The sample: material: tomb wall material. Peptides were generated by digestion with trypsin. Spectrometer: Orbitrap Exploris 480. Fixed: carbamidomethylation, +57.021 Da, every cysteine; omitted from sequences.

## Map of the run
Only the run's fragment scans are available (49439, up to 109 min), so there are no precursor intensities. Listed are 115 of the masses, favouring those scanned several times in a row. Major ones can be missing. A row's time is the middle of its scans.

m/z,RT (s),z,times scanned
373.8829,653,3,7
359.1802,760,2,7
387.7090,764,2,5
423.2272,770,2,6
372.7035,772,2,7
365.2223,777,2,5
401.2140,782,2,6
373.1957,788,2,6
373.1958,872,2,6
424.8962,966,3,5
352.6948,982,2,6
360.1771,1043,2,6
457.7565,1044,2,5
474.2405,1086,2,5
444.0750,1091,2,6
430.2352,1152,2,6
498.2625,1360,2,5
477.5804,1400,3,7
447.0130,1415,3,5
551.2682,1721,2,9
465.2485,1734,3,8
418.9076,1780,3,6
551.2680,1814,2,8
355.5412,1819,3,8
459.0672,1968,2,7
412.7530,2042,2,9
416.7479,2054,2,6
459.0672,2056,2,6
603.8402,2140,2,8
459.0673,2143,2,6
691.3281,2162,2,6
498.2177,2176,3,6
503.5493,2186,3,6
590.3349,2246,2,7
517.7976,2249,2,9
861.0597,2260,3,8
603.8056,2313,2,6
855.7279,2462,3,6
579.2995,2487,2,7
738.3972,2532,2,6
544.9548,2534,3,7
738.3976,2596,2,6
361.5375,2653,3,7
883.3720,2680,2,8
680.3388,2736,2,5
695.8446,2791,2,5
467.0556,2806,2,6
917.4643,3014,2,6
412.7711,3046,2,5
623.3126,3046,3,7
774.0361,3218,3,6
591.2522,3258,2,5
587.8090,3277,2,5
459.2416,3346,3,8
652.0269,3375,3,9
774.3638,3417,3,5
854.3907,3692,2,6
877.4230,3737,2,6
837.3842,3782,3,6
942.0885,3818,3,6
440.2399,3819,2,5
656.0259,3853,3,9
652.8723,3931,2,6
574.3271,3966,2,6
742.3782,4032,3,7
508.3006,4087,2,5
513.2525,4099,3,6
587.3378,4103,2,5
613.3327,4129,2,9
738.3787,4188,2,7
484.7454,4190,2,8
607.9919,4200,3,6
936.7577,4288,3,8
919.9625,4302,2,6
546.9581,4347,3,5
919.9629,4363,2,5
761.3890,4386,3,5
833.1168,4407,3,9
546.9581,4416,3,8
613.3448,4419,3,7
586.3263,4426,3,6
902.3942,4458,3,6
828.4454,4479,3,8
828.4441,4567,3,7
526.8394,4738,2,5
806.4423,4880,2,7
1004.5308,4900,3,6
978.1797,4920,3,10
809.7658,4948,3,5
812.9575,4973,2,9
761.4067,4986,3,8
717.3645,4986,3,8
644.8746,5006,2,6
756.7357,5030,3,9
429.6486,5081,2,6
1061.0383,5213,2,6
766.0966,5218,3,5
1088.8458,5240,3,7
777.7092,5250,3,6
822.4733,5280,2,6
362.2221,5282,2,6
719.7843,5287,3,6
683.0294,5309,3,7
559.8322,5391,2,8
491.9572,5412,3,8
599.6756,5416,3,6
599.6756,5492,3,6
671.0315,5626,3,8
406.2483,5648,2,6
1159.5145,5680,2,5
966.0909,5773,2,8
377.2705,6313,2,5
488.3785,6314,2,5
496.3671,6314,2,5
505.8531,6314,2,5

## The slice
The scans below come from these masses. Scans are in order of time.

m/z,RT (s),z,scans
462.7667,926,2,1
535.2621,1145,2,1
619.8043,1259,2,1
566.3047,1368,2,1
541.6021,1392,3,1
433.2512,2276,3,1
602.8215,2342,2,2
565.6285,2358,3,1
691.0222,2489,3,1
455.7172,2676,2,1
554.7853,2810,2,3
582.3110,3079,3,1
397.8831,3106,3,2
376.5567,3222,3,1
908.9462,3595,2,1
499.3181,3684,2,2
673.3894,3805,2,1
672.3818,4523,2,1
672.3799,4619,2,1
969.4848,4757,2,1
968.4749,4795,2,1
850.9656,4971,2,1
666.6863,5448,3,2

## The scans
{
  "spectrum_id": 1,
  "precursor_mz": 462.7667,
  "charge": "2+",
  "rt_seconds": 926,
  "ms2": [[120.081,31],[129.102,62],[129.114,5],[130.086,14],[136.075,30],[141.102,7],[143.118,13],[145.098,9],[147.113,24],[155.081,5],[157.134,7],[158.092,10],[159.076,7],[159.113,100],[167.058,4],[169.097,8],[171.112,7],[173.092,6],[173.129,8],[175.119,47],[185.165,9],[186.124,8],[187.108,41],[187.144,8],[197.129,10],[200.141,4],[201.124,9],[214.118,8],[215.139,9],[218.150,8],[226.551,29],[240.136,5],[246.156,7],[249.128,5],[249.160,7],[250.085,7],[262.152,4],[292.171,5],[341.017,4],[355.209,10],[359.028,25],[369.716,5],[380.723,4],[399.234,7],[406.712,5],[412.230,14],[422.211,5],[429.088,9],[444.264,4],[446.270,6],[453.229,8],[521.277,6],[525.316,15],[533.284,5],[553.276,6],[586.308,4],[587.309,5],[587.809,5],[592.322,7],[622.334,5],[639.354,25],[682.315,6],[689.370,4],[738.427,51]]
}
Sequences that fit:
1. SVVNIGHAK - 0.99
Labelled peaks:
129.102 → y1-H2O+
130.086 → y1-NH3+
147.113 → y1+
159.113 → a2+
169.097 → b2-H2O+
187.108 → b2+
200.141 → y2-H2O+
201.124 → y2-NH3+
218.150 → y2+
355.209 → y3+
369.716 → y7++
412.230 → y4+
422.211 → internal-NIGH
525.316 → y5+
622.334 → y6-NH3+
639.354 → y6+
689.370 → b7-H2O+
738.427 → y7+

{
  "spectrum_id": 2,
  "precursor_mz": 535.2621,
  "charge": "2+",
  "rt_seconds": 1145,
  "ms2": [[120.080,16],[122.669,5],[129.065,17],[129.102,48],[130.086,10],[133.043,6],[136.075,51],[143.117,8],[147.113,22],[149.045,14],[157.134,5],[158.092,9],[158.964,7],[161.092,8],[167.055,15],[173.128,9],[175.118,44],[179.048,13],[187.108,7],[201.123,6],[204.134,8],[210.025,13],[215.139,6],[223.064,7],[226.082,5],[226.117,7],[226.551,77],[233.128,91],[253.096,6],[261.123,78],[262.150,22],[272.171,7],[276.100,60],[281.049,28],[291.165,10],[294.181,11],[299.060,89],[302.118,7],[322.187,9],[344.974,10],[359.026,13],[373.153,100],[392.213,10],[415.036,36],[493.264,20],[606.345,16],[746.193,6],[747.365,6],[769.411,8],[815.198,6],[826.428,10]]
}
Sequences that fit:
1. AGDGYITTSGK - 0.99
Labelled peaks:
129.065 → b2+
129.102 → y1-H2O+
130.086 → y1-NH3+
136.075 → immonium Y
147.113 → y1+
187.108 → y2-NH3+
204.134 → y2+
226.082 → b3-H2O+
291.165 → y3+
392.213 → y4+
493.264 → y5+
606.345 → y6+
769.411 → y7+
826.428 → y8+

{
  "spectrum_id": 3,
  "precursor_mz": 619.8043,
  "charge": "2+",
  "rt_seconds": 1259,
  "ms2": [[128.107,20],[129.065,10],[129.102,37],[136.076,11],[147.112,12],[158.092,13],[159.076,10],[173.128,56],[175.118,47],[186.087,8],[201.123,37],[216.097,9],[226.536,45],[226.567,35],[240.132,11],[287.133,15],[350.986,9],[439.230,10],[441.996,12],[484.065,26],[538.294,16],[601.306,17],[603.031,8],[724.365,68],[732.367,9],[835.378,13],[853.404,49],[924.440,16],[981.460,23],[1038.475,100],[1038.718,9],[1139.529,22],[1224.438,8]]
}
Sequences that fit:
1. VTGGAEGEVTYR - 0.99
Labelled peaks:
129.065 → internal-GA
136.076 → immonium Y
158.092 → y1-NH3+
159.076 → internal-TG
173.128 → a2+
175.118 → y1+
186.087 → internal-GGA
201.123 → b2+
216.097 → internal-TGG
240.132 → b3-H2O+
287.133 → internal-TGGA
439.230 → y3+
538.294 → y4+
724.365 → y6+
853.404 → y7+
924.440 → y8+
981.460 → y9+
1038.475 → y10+
1139.529 → y11+

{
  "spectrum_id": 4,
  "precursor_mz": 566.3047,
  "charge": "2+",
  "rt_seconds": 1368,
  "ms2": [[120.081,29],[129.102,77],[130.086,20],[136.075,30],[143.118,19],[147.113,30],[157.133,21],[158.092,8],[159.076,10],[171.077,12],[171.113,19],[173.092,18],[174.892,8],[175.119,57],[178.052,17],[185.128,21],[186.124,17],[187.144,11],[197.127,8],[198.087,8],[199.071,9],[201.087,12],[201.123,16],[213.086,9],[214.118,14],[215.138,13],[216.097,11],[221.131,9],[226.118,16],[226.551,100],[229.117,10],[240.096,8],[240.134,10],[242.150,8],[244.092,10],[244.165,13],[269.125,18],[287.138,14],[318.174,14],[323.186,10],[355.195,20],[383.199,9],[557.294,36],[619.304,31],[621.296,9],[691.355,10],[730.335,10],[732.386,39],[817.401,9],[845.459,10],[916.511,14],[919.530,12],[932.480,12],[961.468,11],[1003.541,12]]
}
Sequences that fit:
1. QSAILSAE[Methyl]GNK - 0.85
Labelled peaks:
129.102 → y1-H2O+
130.086 → y1-NH3+
147.113 → y1+
198.087 → b2-H2O+
199.071 → b2-NH3+
216.097 → b2+
269.125 → b3-H2O+
287.138 → b3+
318.174 → y3+
383.199 → b4-NH3+
557.294 → p-H2O++
619.304 → y6+
732.386 → y7+
845.459 → y8+
916.511 → y9+
1003.541 → y10+

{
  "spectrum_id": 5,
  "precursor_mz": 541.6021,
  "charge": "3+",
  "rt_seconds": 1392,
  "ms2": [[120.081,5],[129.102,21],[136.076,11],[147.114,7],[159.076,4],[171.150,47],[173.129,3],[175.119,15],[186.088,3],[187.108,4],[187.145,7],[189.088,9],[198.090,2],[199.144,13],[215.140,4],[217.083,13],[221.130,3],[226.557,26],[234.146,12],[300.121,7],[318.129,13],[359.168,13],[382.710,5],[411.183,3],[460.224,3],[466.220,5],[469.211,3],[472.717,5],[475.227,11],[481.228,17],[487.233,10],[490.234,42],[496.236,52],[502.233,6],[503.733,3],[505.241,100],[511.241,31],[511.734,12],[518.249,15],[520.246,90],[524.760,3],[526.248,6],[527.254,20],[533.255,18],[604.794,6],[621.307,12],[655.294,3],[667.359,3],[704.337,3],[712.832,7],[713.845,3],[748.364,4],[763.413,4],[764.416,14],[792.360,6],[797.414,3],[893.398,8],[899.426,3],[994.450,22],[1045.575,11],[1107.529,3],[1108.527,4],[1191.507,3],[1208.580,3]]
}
Sequences that fit: unknown

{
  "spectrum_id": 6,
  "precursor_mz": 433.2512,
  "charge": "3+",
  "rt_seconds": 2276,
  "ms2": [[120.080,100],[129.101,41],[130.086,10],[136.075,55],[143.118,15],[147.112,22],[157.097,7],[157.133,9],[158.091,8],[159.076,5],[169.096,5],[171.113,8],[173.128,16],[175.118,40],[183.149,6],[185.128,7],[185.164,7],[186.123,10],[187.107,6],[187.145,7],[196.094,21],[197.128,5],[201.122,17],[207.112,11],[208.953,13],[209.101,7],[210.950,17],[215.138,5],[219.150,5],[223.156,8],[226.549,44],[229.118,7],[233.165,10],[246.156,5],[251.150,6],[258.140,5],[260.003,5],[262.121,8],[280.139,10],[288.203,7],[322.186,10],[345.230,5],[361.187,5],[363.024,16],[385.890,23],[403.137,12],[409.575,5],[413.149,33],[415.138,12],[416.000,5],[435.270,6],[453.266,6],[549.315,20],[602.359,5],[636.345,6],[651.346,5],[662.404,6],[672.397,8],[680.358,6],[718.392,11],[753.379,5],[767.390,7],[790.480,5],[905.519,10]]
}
Sequences that fit:
1. AAHIDKINLFR - 0.99
Labelled peaks:
120.080 → immonium F
158.091 → y1-NH3+
175.118 → y1+
280.139 → b3+
322.186 → y2+
385.890 → y9+++
435.270 → y3+
453.266 → y7++
549.315 → y4+
636.345 → b6+
662.404 → y5+
905.519 → y7+

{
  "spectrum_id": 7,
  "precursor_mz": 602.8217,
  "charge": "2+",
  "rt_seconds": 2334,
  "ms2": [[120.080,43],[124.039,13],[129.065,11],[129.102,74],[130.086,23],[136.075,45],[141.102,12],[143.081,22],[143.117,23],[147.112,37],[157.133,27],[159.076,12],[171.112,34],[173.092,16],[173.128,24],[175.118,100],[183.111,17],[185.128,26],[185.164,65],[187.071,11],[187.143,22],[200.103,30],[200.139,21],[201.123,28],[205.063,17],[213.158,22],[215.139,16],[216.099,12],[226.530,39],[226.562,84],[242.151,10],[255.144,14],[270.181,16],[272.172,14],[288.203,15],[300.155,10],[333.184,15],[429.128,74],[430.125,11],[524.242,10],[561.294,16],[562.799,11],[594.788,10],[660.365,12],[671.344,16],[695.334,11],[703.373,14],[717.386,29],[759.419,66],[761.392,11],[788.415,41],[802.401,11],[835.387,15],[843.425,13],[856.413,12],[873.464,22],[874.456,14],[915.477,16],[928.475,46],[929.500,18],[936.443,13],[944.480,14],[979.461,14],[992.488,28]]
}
Sequences that fit:
1. VLGM[Oxidation]AGVLDSAR - 0.99
Labelled peaks:
175.118 → y1+
185.164 → a2+
213.158 → b2+
270.181 → b3+
333.184 → y3+
561.294 → y5+
660.365 → y6+
717.386 → y7+
788.415 → y8+
928.475 → y10-CH4SO+
992.488 → y10+

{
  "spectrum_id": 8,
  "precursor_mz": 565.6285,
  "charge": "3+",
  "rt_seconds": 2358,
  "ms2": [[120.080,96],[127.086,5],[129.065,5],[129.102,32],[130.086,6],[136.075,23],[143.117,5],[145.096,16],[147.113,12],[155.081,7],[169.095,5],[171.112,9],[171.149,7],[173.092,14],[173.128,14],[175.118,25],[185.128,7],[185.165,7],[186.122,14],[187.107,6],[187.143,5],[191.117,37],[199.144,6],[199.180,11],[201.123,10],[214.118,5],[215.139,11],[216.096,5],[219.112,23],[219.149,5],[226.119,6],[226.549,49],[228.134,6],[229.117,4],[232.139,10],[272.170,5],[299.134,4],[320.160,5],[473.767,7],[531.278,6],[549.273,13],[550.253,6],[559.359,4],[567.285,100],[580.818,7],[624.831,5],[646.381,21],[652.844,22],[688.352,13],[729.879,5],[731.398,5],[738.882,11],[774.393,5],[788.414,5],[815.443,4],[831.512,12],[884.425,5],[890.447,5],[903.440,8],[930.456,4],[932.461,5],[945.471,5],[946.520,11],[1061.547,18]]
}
Sequences that fit:
1. FATAGSVDDGKSTLIGR - 0.99
Labelled peaks:
120.080 → immonium F
129.065 → internal-AG
143.117 → internal-IG-CO
145.096 → internal-AT-CO
155.081 → internal-AT-H2O
169.095 → internal-SV-H2O
171.112 → internal-IG
173.092 → internal-AT
175.118 → y1+
186.122 → internal-GK
187.107 → internal-SV
187.143 → internal-TL-CO
191.117 → a2+
215.139 → internal-TL
216.096 → internal-AGS
219.112 → b2+
232.139 → y2+
320.160 → b3+
473.767 → y9++
531.278 → y10++
559.359 → y5+
580.818 → y11++
646.381 → y6+
652.844 → y13++
688.352 → y14++
729.879 → y15-H2O++
738.882 → y15++
774.393 → y16++
831.512 → y8+
946.520 → y9+
1061.547 → y10+

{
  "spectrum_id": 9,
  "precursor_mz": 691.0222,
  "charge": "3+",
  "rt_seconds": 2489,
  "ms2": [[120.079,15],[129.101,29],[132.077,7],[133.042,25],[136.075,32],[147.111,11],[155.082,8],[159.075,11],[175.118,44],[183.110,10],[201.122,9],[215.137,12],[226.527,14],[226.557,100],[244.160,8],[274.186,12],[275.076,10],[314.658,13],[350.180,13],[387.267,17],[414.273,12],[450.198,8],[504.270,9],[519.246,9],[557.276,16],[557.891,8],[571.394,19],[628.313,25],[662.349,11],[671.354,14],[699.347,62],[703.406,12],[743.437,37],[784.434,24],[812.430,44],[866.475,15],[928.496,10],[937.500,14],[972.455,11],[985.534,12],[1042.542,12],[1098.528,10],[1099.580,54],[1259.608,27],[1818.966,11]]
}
Sequences that fit:
1. RGGGTGAAALCGGGGQGDALIVR - 0.99
Labelled peaks:
133.042 → immonium C(cam)
159.075 → internal-GT
175.118 → y1+
274.186 → y2+
314.658 → b8++
350.180 → b9++
387.267 → y3+
557.276 → b7+
571.394 → y5+
628.313 → b8+
671.354 → a9+
699.347 → b9+
743.437 → y7+
784.434 → a10+
812.430 → b10+
972.455 → b11+
985.534 → y10+
1042.542 → y11+
1099.580 → y12+
1259.608 → y13+

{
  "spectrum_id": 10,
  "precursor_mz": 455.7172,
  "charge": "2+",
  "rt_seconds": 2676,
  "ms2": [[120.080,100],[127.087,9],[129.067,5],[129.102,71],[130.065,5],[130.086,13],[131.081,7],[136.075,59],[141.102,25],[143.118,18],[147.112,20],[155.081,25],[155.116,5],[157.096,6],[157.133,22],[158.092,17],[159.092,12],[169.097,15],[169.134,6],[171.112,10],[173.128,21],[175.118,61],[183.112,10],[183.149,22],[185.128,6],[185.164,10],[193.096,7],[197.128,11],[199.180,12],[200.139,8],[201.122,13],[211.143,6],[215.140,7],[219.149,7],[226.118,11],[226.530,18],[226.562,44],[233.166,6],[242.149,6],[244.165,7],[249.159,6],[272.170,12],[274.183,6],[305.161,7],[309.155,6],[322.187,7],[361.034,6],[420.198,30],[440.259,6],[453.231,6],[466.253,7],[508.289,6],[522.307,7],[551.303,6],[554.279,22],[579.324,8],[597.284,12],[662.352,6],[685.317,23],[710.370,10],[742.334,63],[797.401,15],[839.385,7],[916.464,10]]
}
Sequences that fit:
1. APGMTMFR - 0.99
Labelled peaks:
120.080 → immonium F
141.102 → a2+
158.092 → y1-NH3+
169.097 → b2+
175.118 → y1+
226.118 → b3+
305.161 → y2-NH3+
322.187 → y2+
420.198 → y7++
453.231 → y3+
554.279 → y4+
685.317 → y5+
742.334 → y6+
839.385 → y7+

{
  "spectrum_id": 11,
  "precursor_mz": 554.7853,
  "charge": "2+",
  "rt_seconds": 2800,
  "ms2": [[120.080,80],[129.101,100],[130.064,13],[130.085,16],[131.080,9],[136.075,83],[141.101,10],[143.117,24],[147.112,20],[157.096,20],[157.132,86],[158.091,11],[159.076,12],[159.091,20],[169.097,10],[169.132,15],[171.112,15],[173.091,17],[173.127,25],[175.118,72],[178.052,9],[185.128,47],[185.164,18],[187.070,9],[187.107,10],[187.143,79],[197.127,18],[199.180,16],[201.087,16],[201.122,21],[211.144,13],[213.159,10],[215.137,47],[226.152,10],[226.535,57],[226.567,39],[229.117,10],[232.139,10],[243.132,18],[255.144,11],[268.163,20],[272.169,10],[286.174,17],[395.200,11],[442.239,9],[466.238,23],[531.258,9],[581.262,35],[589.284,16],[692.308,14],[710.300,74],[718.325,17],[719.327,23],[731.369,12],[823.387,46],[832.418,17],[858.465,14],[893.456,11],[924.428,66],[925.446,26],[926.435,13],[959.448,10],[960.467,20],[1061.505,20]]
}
Sequences that fit:
1. ALTIEDAYGR - 0.99
Labelled peaks:
136.075 → immonium Y
157.132 → a2+
158.091 → y1-NH3+
175.118 → y1+
185.128 → b2+
232.139 → y2+
268.163 → b3-H2O+
286.174 → b3+
395.200 → y3+
466.238 → y4+
581.262 → y5+
710.300 → y6+
823.387 → y7+
924.428 → y8+

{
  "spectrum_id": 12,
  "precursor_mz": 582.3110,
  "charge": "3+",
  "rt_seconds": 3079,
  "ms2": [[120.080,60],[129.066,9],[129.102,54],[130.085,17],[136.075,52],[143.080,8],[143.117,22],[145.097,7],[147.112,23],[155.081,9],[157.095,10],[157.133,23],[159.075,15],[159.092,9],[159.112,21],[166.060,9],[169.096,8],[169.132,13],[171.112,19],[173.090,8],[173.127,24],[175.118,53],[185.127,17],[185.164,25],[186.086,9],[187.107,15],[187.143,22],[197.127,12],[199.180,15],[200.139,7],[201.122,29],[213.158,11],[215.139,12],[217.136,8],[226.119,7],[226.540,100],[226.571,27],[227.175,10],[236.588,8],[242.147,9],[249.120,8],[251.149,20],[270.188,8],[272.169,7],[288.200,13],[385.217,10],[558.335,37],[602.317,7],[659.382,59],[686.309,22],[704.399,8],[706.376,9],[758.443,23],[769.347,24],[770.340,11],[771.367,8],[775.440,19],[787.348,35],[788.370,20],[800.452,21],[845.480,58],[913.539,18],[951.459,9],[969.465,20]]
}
Sequences that fit:
1. LRN[Deamidated]GEDTISVTGNVLR - 0.98
Labelled peaks:
175.118 → y1+
270.188 → b2+
288.200 → y2+
385.217 → b3+
558.335 → y5+
659.382 → y6+
686.309 → b6+
758.443 → y7+
769.347 → b7-H2O+
770.340 → b7-NH3+
787.348 → b7+
845.480 → y8+
969.465 → b9-H2O+

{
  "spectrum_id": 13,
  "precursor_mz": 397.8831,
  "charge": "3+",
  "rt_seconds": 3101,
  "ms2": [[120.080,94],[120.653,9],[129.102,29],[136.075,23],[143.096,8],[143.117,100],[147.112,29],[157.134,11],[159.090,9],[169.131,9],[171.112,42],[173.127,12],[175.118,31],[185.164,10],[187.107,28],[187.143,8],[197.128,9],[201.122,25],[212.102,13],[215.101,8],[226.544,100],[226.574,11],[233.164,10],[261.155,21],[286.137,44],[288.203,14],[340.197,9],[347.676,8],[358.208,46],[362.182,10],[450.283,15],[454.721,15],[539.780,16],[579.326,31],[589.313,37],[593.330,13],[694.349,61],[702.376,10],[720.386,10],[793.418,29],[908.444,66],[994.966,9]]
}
Sequences that fit:
1. LGLDVDEFRK - 0.99
Labelled peaks:
120.080 → immonium F
129.102 → y1-H2O+
143.117 → a2+
147.112 → y1+
171.112 → b2+
187.107 → internal-DV-CO
215.101 → internal-DV
286.137 → internal-GLD
347.676 → y5++
450.283 → y3+
454.721 → y7++
539.780 → y9++
579.326 → y4+
694.349 → y5+
793.418 → y6+
908.444 → y7+

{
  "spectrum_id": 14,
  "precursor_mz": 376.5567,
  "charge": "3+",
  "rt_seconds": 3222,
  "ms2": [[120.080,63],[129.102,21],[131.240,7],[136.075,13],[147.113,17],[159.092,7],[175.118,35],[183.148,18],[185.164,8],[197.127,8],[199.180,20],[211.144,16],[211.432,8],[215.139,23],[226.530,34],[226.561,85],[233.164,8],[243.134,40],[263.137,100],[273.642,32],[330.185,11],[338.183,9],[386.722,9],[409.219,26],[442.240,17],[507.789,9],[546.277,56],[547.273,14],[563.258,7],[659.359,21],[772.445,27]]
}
Sequences that fit:
1. ILELIHAYR - 0.98
Labelled peaks:
136.075 → immonium Y
175.118 → y1+
199.180 → a2+
273.642 → y4++
330.185 → y5++
338.183 → y2+
386.722 → y6++
409.219 → y3+
442.240 → y7-H2O++
507.789 → y8++
546.277 → y4+
659.359 → y5+
772.445 → y6+

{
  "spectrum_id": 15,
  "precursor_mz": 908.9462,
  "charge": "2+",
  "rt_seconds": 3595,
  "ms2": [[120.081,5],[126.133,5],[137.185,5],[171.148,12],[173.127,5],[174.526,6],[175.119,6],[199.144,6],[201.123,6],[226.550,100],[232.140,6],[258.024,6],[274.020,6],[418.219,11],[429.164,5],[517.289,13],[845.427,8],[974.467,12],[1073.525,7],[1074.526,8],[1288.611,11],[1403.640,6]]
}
Sequences that fit:
1. VVTNDGGTVENVDVWGR - 0.99
Labelled peaks:
171.148 → a2+
175.119 → y1+
199.144 → b2+
232.140 → y2+
418.219 → y3+
517.289 → y4+
845.427 → y7+
974.467 → y8+
1073.525 → y9+
1074.526 → y9+ iso1
1403.640 → y13+

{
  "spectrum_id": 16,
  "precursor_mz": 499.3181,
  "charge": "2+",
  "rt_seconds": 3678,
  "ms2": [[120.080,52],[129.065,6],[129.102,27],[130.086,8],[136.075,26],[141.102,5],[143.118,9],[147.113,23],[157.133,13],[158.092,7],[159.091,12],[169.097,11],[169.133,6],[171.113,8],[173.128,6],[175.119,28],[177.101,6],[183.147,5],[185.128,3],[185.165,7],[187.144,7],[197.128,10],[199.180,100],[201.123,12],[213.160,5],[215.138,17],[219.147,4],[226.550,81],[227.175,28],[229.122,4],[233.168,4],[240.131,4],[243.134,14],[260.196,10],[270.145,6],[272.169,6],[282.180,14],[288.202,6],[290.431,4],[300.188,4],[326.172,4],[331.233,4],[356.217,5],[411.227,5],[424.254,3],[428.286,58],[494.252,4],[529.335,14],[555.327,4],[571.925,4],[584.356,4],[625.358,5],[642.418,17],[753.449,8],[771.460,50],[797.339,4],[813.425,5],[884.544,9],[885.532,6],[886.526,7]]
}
Sequences that fit:
1. LLEITPALK - 0.99
Labelled peaks:
129.102 → y1-H2O+
130.086 → y1-NH3+
141.102 → internal-PA-CO
147.113 → y1+
157.133 → internal-AL-CO
169.097 → internal-PA
185.128 → internal-AL
187.144 → internal-IT-CO
197.128 → internal-IT-H2O
199.180 → a2+
215.138 → internal-IT
227.175 → b2+
243.134 → internal-LE
260.196 → y2+
270.145 → internal-TPA
282.180 → internal-PAL
331.233 → y3+
356.217 → b3+
428.286 → y4+
529.335 → y5+
642.418 → y6+
753.449 → y7-H2O+
771.460 → y7+
884.544 → y8+

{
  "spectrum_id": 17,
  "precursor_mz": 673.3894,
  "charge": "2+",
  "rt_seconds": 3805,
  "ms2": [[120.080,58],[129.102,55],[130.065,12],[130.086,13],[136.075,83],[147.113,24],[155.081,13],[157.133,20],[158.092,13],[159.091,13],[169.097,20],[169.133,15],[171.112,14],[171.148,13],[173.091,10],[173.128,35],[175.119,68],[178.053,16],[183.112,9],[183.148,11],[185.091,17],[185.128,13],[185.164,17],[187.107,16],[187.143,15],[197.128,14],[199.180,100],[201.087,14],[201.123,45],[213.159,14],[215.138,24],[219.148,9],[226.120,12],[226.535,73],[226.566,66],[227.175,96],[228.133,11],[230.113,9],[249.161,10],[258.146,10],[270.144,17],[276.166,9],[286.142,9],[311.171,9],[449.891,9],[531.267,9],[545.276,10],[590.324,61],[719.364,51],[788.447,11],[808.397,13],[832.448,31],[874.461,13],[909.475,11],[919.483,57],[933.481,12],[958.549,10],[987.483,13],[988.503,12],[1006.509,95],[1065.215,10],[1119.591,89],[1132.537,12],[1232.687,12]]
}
Sequences that fit:
1. ILLSSLEGSAVTR - 0.99
Labelled peaks:
158.092 → y1-NH3+
171.112 → internal-AV
173.128 → internal-LS-CO
175.119 → y1+
183.112 → internal-LS-H2O
199.180 → a2+
201.123 → internal-LS
227.175 → b2+
258.146 → internal-SAV
276.166 → y2+
590.324 → y6+
719.364 → y7+
832.448 → y8+
919.483 → y9+
988.503 → y10-H2O+
1006.509 → y10+
1119.591 → y11+
1232.687 → y12+

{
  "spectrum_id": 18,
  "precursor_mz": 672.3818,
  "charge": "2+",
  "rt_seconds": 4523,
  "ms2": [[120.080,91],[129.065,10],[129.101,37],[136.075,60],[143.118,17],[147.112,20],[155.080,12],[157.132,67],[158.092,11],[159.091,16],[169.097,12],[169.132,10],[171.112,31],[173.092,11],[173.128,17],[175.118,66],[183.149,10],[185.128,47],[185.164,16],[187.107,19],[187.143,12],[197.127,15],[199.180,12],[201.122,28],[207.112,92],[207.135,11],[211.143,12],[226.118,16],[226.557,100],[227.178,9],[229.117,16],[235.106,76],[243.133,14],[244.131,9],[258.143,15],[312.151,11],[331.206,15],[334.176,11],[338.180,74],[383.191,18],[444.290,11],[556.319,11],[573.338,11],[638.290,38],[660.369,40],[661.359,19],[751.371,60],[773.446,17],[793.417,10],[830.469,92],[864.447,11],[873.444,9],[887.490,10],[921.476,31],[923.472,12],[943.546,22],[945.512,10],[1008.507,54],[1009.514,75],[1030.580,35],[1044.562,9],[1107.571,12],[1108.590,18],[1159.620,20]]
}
Sequences that fit:
1. ALESLGISLEGVR - 0.99
Labelled peaks:
157.132 → a2+
158.092 → y1-NH3+
175.118 → y1+
185.128 → b2+
258.143 → internal-SLG
331.206 → y3+
383.191 → b4-H2O+
573.338 → y5+
660.369 → y6+
773.446 → y7+
830.469 → y8+
943.546 → y9+
1030.580 → y10+
1159.620 → y11+

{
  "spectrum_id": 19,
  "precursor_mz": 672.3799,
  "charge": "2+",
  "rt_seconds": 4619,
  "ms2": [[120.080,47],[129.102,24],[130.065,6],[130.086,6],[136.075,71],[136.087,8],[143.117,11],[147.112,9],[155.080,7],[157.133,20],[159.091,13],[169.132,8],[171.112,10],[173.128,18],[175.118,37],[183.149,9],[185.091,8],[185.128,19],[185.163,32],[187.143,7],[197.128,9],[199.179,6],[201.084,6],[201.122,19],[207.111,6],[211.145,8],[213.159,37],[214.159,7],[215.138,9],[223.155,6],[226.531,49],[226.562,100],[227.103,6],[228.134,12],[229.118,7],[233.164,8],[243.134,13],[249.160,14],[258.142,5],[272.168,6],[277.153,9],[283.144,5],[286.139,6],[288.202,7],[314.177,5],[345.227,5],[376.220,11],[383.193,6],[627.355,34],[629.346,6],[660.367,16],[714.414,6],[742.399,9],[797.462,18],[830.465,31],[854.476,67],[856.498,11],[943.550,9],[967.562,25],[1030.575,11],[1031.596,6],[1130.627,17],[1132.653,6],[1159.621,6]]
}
Same precursor as scan 18, but 2 min later. The peaks in common include that scan's b2+, y1+, y6+, y8+, y9+, y10+ and y11+.
Sequences that fit:
1. ALESLGISLEGVR - 0.99
Labelled peaks:
157.133 → a2+
175.118 → y1+
185.128 → b2+
314.177 → b3+
383.193 → b4-H2O+
660.367 → y6+
830.465 → y8+
943.550 → y9+
1030.575 → y10+
1159.621 → y11+

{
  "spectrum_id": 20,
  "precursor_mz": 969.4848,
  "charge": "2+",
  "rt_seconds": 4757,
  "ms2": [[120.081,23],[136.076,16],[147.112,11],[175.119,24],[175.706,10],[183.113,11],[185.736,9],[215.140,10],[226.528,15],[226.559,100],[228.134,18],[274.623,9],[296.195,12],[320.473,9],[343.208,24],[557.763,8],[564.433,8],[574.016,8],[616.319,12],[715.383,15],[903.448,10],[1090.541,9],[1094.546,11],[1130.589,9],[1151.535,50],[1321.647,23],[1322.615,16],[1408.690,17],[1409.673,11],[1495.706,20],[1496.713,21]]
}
Sequences that fit:
1. VTLESSGLGTYDVSWPAR - 0.99
Labelled peaks:
136.076 → immonium Y
175.119 → y1+
183.113 → b2-H2O+
215.140 → internal-TL
228.134 → internal-GLG
296.195 → b3-H2O+
343.208 → y3+
616.319 → y5+
715.383 → y6+
1090.541 → b11-H2O+
1094.546 → y9+
1151.535 → y10+
1321.647 → y12+
1408.690 → y13+
1409.673 → b14+
1495.706 → y14+
1496.713 → y14+ iso1

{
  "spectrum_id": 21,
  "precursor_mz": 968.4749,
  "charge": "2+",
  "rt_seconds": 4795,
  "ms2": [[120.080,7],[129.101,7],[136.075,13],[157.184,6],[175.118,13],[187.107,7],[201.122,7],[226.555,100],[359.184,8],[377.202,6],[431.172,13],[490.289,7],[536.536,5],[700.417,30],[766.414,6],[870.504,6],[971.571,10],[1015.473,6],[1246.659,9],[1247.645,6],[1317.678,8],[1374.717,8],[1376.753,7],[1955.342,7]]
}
Sequences that fit:
1. LSDDMGAGSMTGLPIIETK - 0.90
Labelled peaks:
129.101 → y1-H2O+
201.122 → b2+
359.184 → y3-H2O+
377.202 → y3+
431.172 → b4+
490.289 → y4+
700.417 → y6+
971.571 → y9+
1246.659 → y12+
1374.717 → y14+

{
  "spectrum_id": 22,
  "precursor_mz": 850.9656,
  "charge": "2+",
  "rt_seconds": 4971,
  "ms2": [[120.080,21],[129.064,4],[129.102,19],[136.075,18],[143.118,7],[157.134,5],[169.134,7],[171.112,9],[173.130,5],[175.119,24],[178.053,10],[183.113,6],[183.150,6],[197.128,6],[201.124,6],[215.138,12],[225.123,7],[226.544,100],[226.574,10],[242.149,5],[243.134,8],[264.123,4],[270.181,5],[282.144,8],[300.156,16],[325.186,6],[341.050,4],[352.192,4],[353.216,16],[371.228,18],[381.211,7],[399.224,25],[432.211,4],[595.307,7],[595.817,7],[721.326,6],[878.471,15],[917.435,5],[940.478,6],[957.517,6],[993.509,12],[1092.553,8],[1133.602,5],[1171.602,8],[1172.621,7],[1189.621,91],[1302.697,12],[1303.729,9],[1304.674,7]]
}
Sequences that fit:
1. EIGVIPVDSSFSPVVR - 0.99
Labelled peaks:
120.080 → immonium F
143.118 → internal-IG-CO
169.134 → internal-PV-CO
171.112 → internal-IG
175.119 → y1+
197.128 → internal-PV
215.138 → a2+
225.123 → b2-H2O+
243.134 → b2+
270.181 → internal-IGV
282.144 → b3-H2O+
300.156 → b3+
371.228 → a4+
381.211 → b4-H2O+
399.224 → b4+
595.307 → y11++
878.471 → y8+
993.509 → y9+
1171.602 → y11-H2O+
1189.621 → y11+
1302.697 → y12+

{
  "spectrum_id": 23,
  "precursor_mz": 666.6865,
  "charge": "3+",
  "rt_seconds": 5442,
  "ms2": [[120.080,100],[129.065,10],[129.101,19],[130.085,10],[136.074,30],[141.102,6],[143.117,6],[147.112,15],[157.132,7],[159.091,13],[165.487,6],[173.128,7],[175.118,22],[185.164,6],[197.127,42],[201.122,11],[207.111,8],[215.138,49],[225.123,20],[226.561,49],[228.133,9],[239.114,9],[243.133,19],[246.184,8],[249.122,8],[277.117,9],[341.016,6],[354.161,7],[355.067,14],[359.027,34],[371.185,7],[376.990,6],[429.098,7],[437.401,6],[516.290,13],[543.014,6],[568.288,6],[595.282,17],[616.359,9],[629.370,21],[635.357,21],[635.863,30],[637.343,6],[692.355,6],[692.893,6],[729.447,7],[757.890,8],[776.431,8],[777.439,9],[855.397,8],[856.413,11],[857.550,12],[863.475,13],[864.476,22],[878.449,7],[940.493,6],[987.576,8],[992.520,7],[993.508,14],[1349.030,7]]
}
Sequences that fit:
1. EIELEDPWEKIGAELVK - 0.90
Labelled peaks:
129.101 → y1-H2O+
130.085 → y1-NH3+
147.112 → y1+
159.091 → immonium W
215.138 → a2+
225.123 → b2-H2O+
243.133 → b2+
246.184 → y2+
354.161 → b3-H2O+
616.359 → y6+
635.357 → y11++
635.863 → y11++ iso1
729.447 → y7+
857.550 → y8+
878.449 → y15++
Looks chimeric with: THNLEPYFESFINNLR (3+), giving y1+ 175.118, b2+ 239.114, y4+ 516.290, b5+ 595.282, y5+ 629.370, b7+ 855.397, y7+ 863.475

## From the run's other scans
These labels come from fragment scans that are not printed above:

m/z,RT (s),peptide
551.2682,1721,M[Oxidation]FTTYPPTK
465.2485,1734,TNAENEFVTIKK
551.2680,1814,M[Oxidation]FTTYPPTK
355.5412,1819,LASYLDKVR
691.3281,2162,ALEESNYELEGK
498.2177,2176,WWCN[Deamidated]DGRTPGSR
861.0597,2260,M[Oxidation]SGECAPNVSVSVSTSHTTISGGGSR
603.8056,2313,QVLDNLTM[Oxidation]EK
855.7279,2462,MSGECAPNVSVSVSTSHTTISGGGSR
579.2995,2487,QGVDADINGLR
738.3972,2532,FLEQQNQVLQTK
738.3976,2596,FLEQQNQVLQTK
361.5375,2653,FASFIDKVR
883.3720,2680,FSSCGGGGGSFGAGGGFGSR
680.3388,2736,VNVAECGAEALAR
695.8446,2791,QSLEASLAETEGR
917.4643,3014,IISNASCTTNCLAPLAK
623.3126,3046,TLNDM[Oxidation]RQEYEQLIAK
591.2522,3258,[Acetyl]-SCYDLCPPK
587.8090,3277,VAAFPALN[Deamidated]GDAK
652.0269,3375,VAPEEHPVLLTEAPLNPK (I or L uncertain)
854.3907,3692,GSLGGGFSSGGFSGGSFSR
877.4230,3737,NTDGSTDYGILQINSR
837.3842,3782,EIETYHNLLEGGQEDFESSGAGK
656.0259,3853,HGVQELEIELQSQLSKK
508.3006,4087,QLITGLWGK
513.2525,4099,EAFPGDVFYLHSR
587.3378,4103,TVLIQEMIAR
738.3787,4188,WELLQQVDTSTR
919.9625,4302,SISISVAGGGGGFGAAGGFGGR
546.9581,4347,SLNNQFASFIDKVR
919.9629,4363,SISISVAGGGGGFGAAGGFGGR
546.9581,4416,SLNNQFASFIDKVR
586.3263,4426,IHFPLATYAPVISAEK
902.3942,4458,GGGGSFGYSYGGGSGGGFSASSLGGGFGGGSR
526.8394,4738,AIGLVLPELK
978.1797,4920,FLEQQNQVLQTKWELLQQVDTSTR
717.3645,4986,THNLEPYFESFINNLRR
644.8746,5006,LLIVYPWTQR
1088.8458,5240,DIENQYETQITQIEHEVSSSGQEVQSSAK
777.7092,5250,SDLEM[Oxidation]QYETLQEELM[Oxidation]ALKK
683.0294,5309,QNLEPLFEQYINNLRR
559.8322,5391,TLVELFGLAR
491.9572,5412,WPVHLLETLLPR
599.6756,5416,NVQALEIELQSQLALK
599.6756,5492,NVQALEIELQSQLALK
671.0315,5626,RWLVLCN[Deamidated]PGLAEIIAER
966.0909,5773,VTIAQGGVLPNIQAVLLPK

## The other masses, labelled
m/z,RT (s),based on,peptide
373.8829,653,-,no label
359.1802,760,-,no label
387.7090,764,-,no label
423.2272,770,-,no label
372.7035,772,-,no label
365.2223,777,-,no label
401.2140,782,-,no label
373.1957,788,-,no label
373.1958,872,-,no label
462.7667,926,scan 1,SVVNIGHAK
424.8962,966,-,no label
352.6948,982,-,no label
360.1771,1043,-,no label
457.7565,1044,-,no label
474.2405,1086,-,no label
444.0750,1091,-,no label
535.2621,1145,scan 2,AGDGYITTSGK
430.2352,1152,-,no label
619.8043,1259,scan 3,VTGGAEGEVTYR
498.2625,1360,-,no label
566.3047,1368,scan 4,QSAILSAE[Methyl]GNK
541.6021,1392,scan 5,no label
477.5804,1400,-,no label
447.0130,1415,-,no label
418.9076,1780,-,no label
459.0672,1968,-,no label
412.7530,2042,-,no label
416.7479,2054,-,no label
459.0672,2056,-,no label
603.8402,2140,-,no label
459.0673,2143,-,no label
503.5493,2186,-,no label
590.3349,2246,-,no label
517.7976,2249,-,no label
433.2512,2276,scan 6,AAHIDKINLFR
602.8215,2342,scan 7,VLGM[Oxidation]AGVLDSAR
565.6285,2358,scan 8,FATAGSVDDGKSTLIGR
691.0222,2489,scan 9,RGGGTGAAALCGGGGQGDALIVR
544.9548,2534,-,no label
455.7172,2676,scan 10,APGMTMFR
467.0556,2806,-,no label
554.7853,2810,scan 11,ALTIEDAYGR
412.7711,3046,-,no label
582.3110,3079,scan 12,LRN[Deamidated]GEDTISVTGNVLR
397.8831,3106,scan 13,LGLDVDEFRK
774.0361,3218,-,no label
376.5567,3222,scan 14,ILELIHAYR
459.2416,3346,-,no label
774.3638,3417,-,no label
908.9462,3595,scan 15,VVTNDGGTVENVDVWGR
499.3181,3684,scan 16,LLEITPALK
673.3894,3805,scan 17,ILLSSLEGSAVTR
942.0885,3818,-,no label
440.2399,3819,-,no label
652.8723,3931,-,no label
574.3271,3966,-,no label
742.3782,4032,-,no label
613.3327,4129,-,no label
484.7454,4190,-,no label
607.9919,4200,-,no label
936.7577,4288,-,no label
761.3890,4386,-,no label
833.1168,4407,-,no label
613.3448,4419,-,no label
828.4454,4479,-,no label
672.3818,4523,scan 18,ALESLGISLEGVR
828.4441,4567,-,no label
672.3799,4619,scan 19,ALESLGISLEGVR
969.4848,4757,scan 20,VTLESSGLGTYDVSWPAR
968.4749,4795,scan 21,LSDDMGAGSMTGLPIIETK
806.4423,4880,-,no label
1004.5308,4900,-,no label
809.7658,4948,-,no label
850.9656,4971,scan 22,EIGVIPVDSSFSPVVR
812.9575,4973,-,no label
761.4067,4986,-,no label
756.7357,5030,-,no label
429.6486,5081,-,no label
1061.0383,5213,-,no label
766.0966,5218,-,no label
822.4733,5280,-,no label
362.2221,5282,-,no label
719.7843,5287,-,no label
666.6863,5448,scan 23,EIELEDPWEKIGAELVK
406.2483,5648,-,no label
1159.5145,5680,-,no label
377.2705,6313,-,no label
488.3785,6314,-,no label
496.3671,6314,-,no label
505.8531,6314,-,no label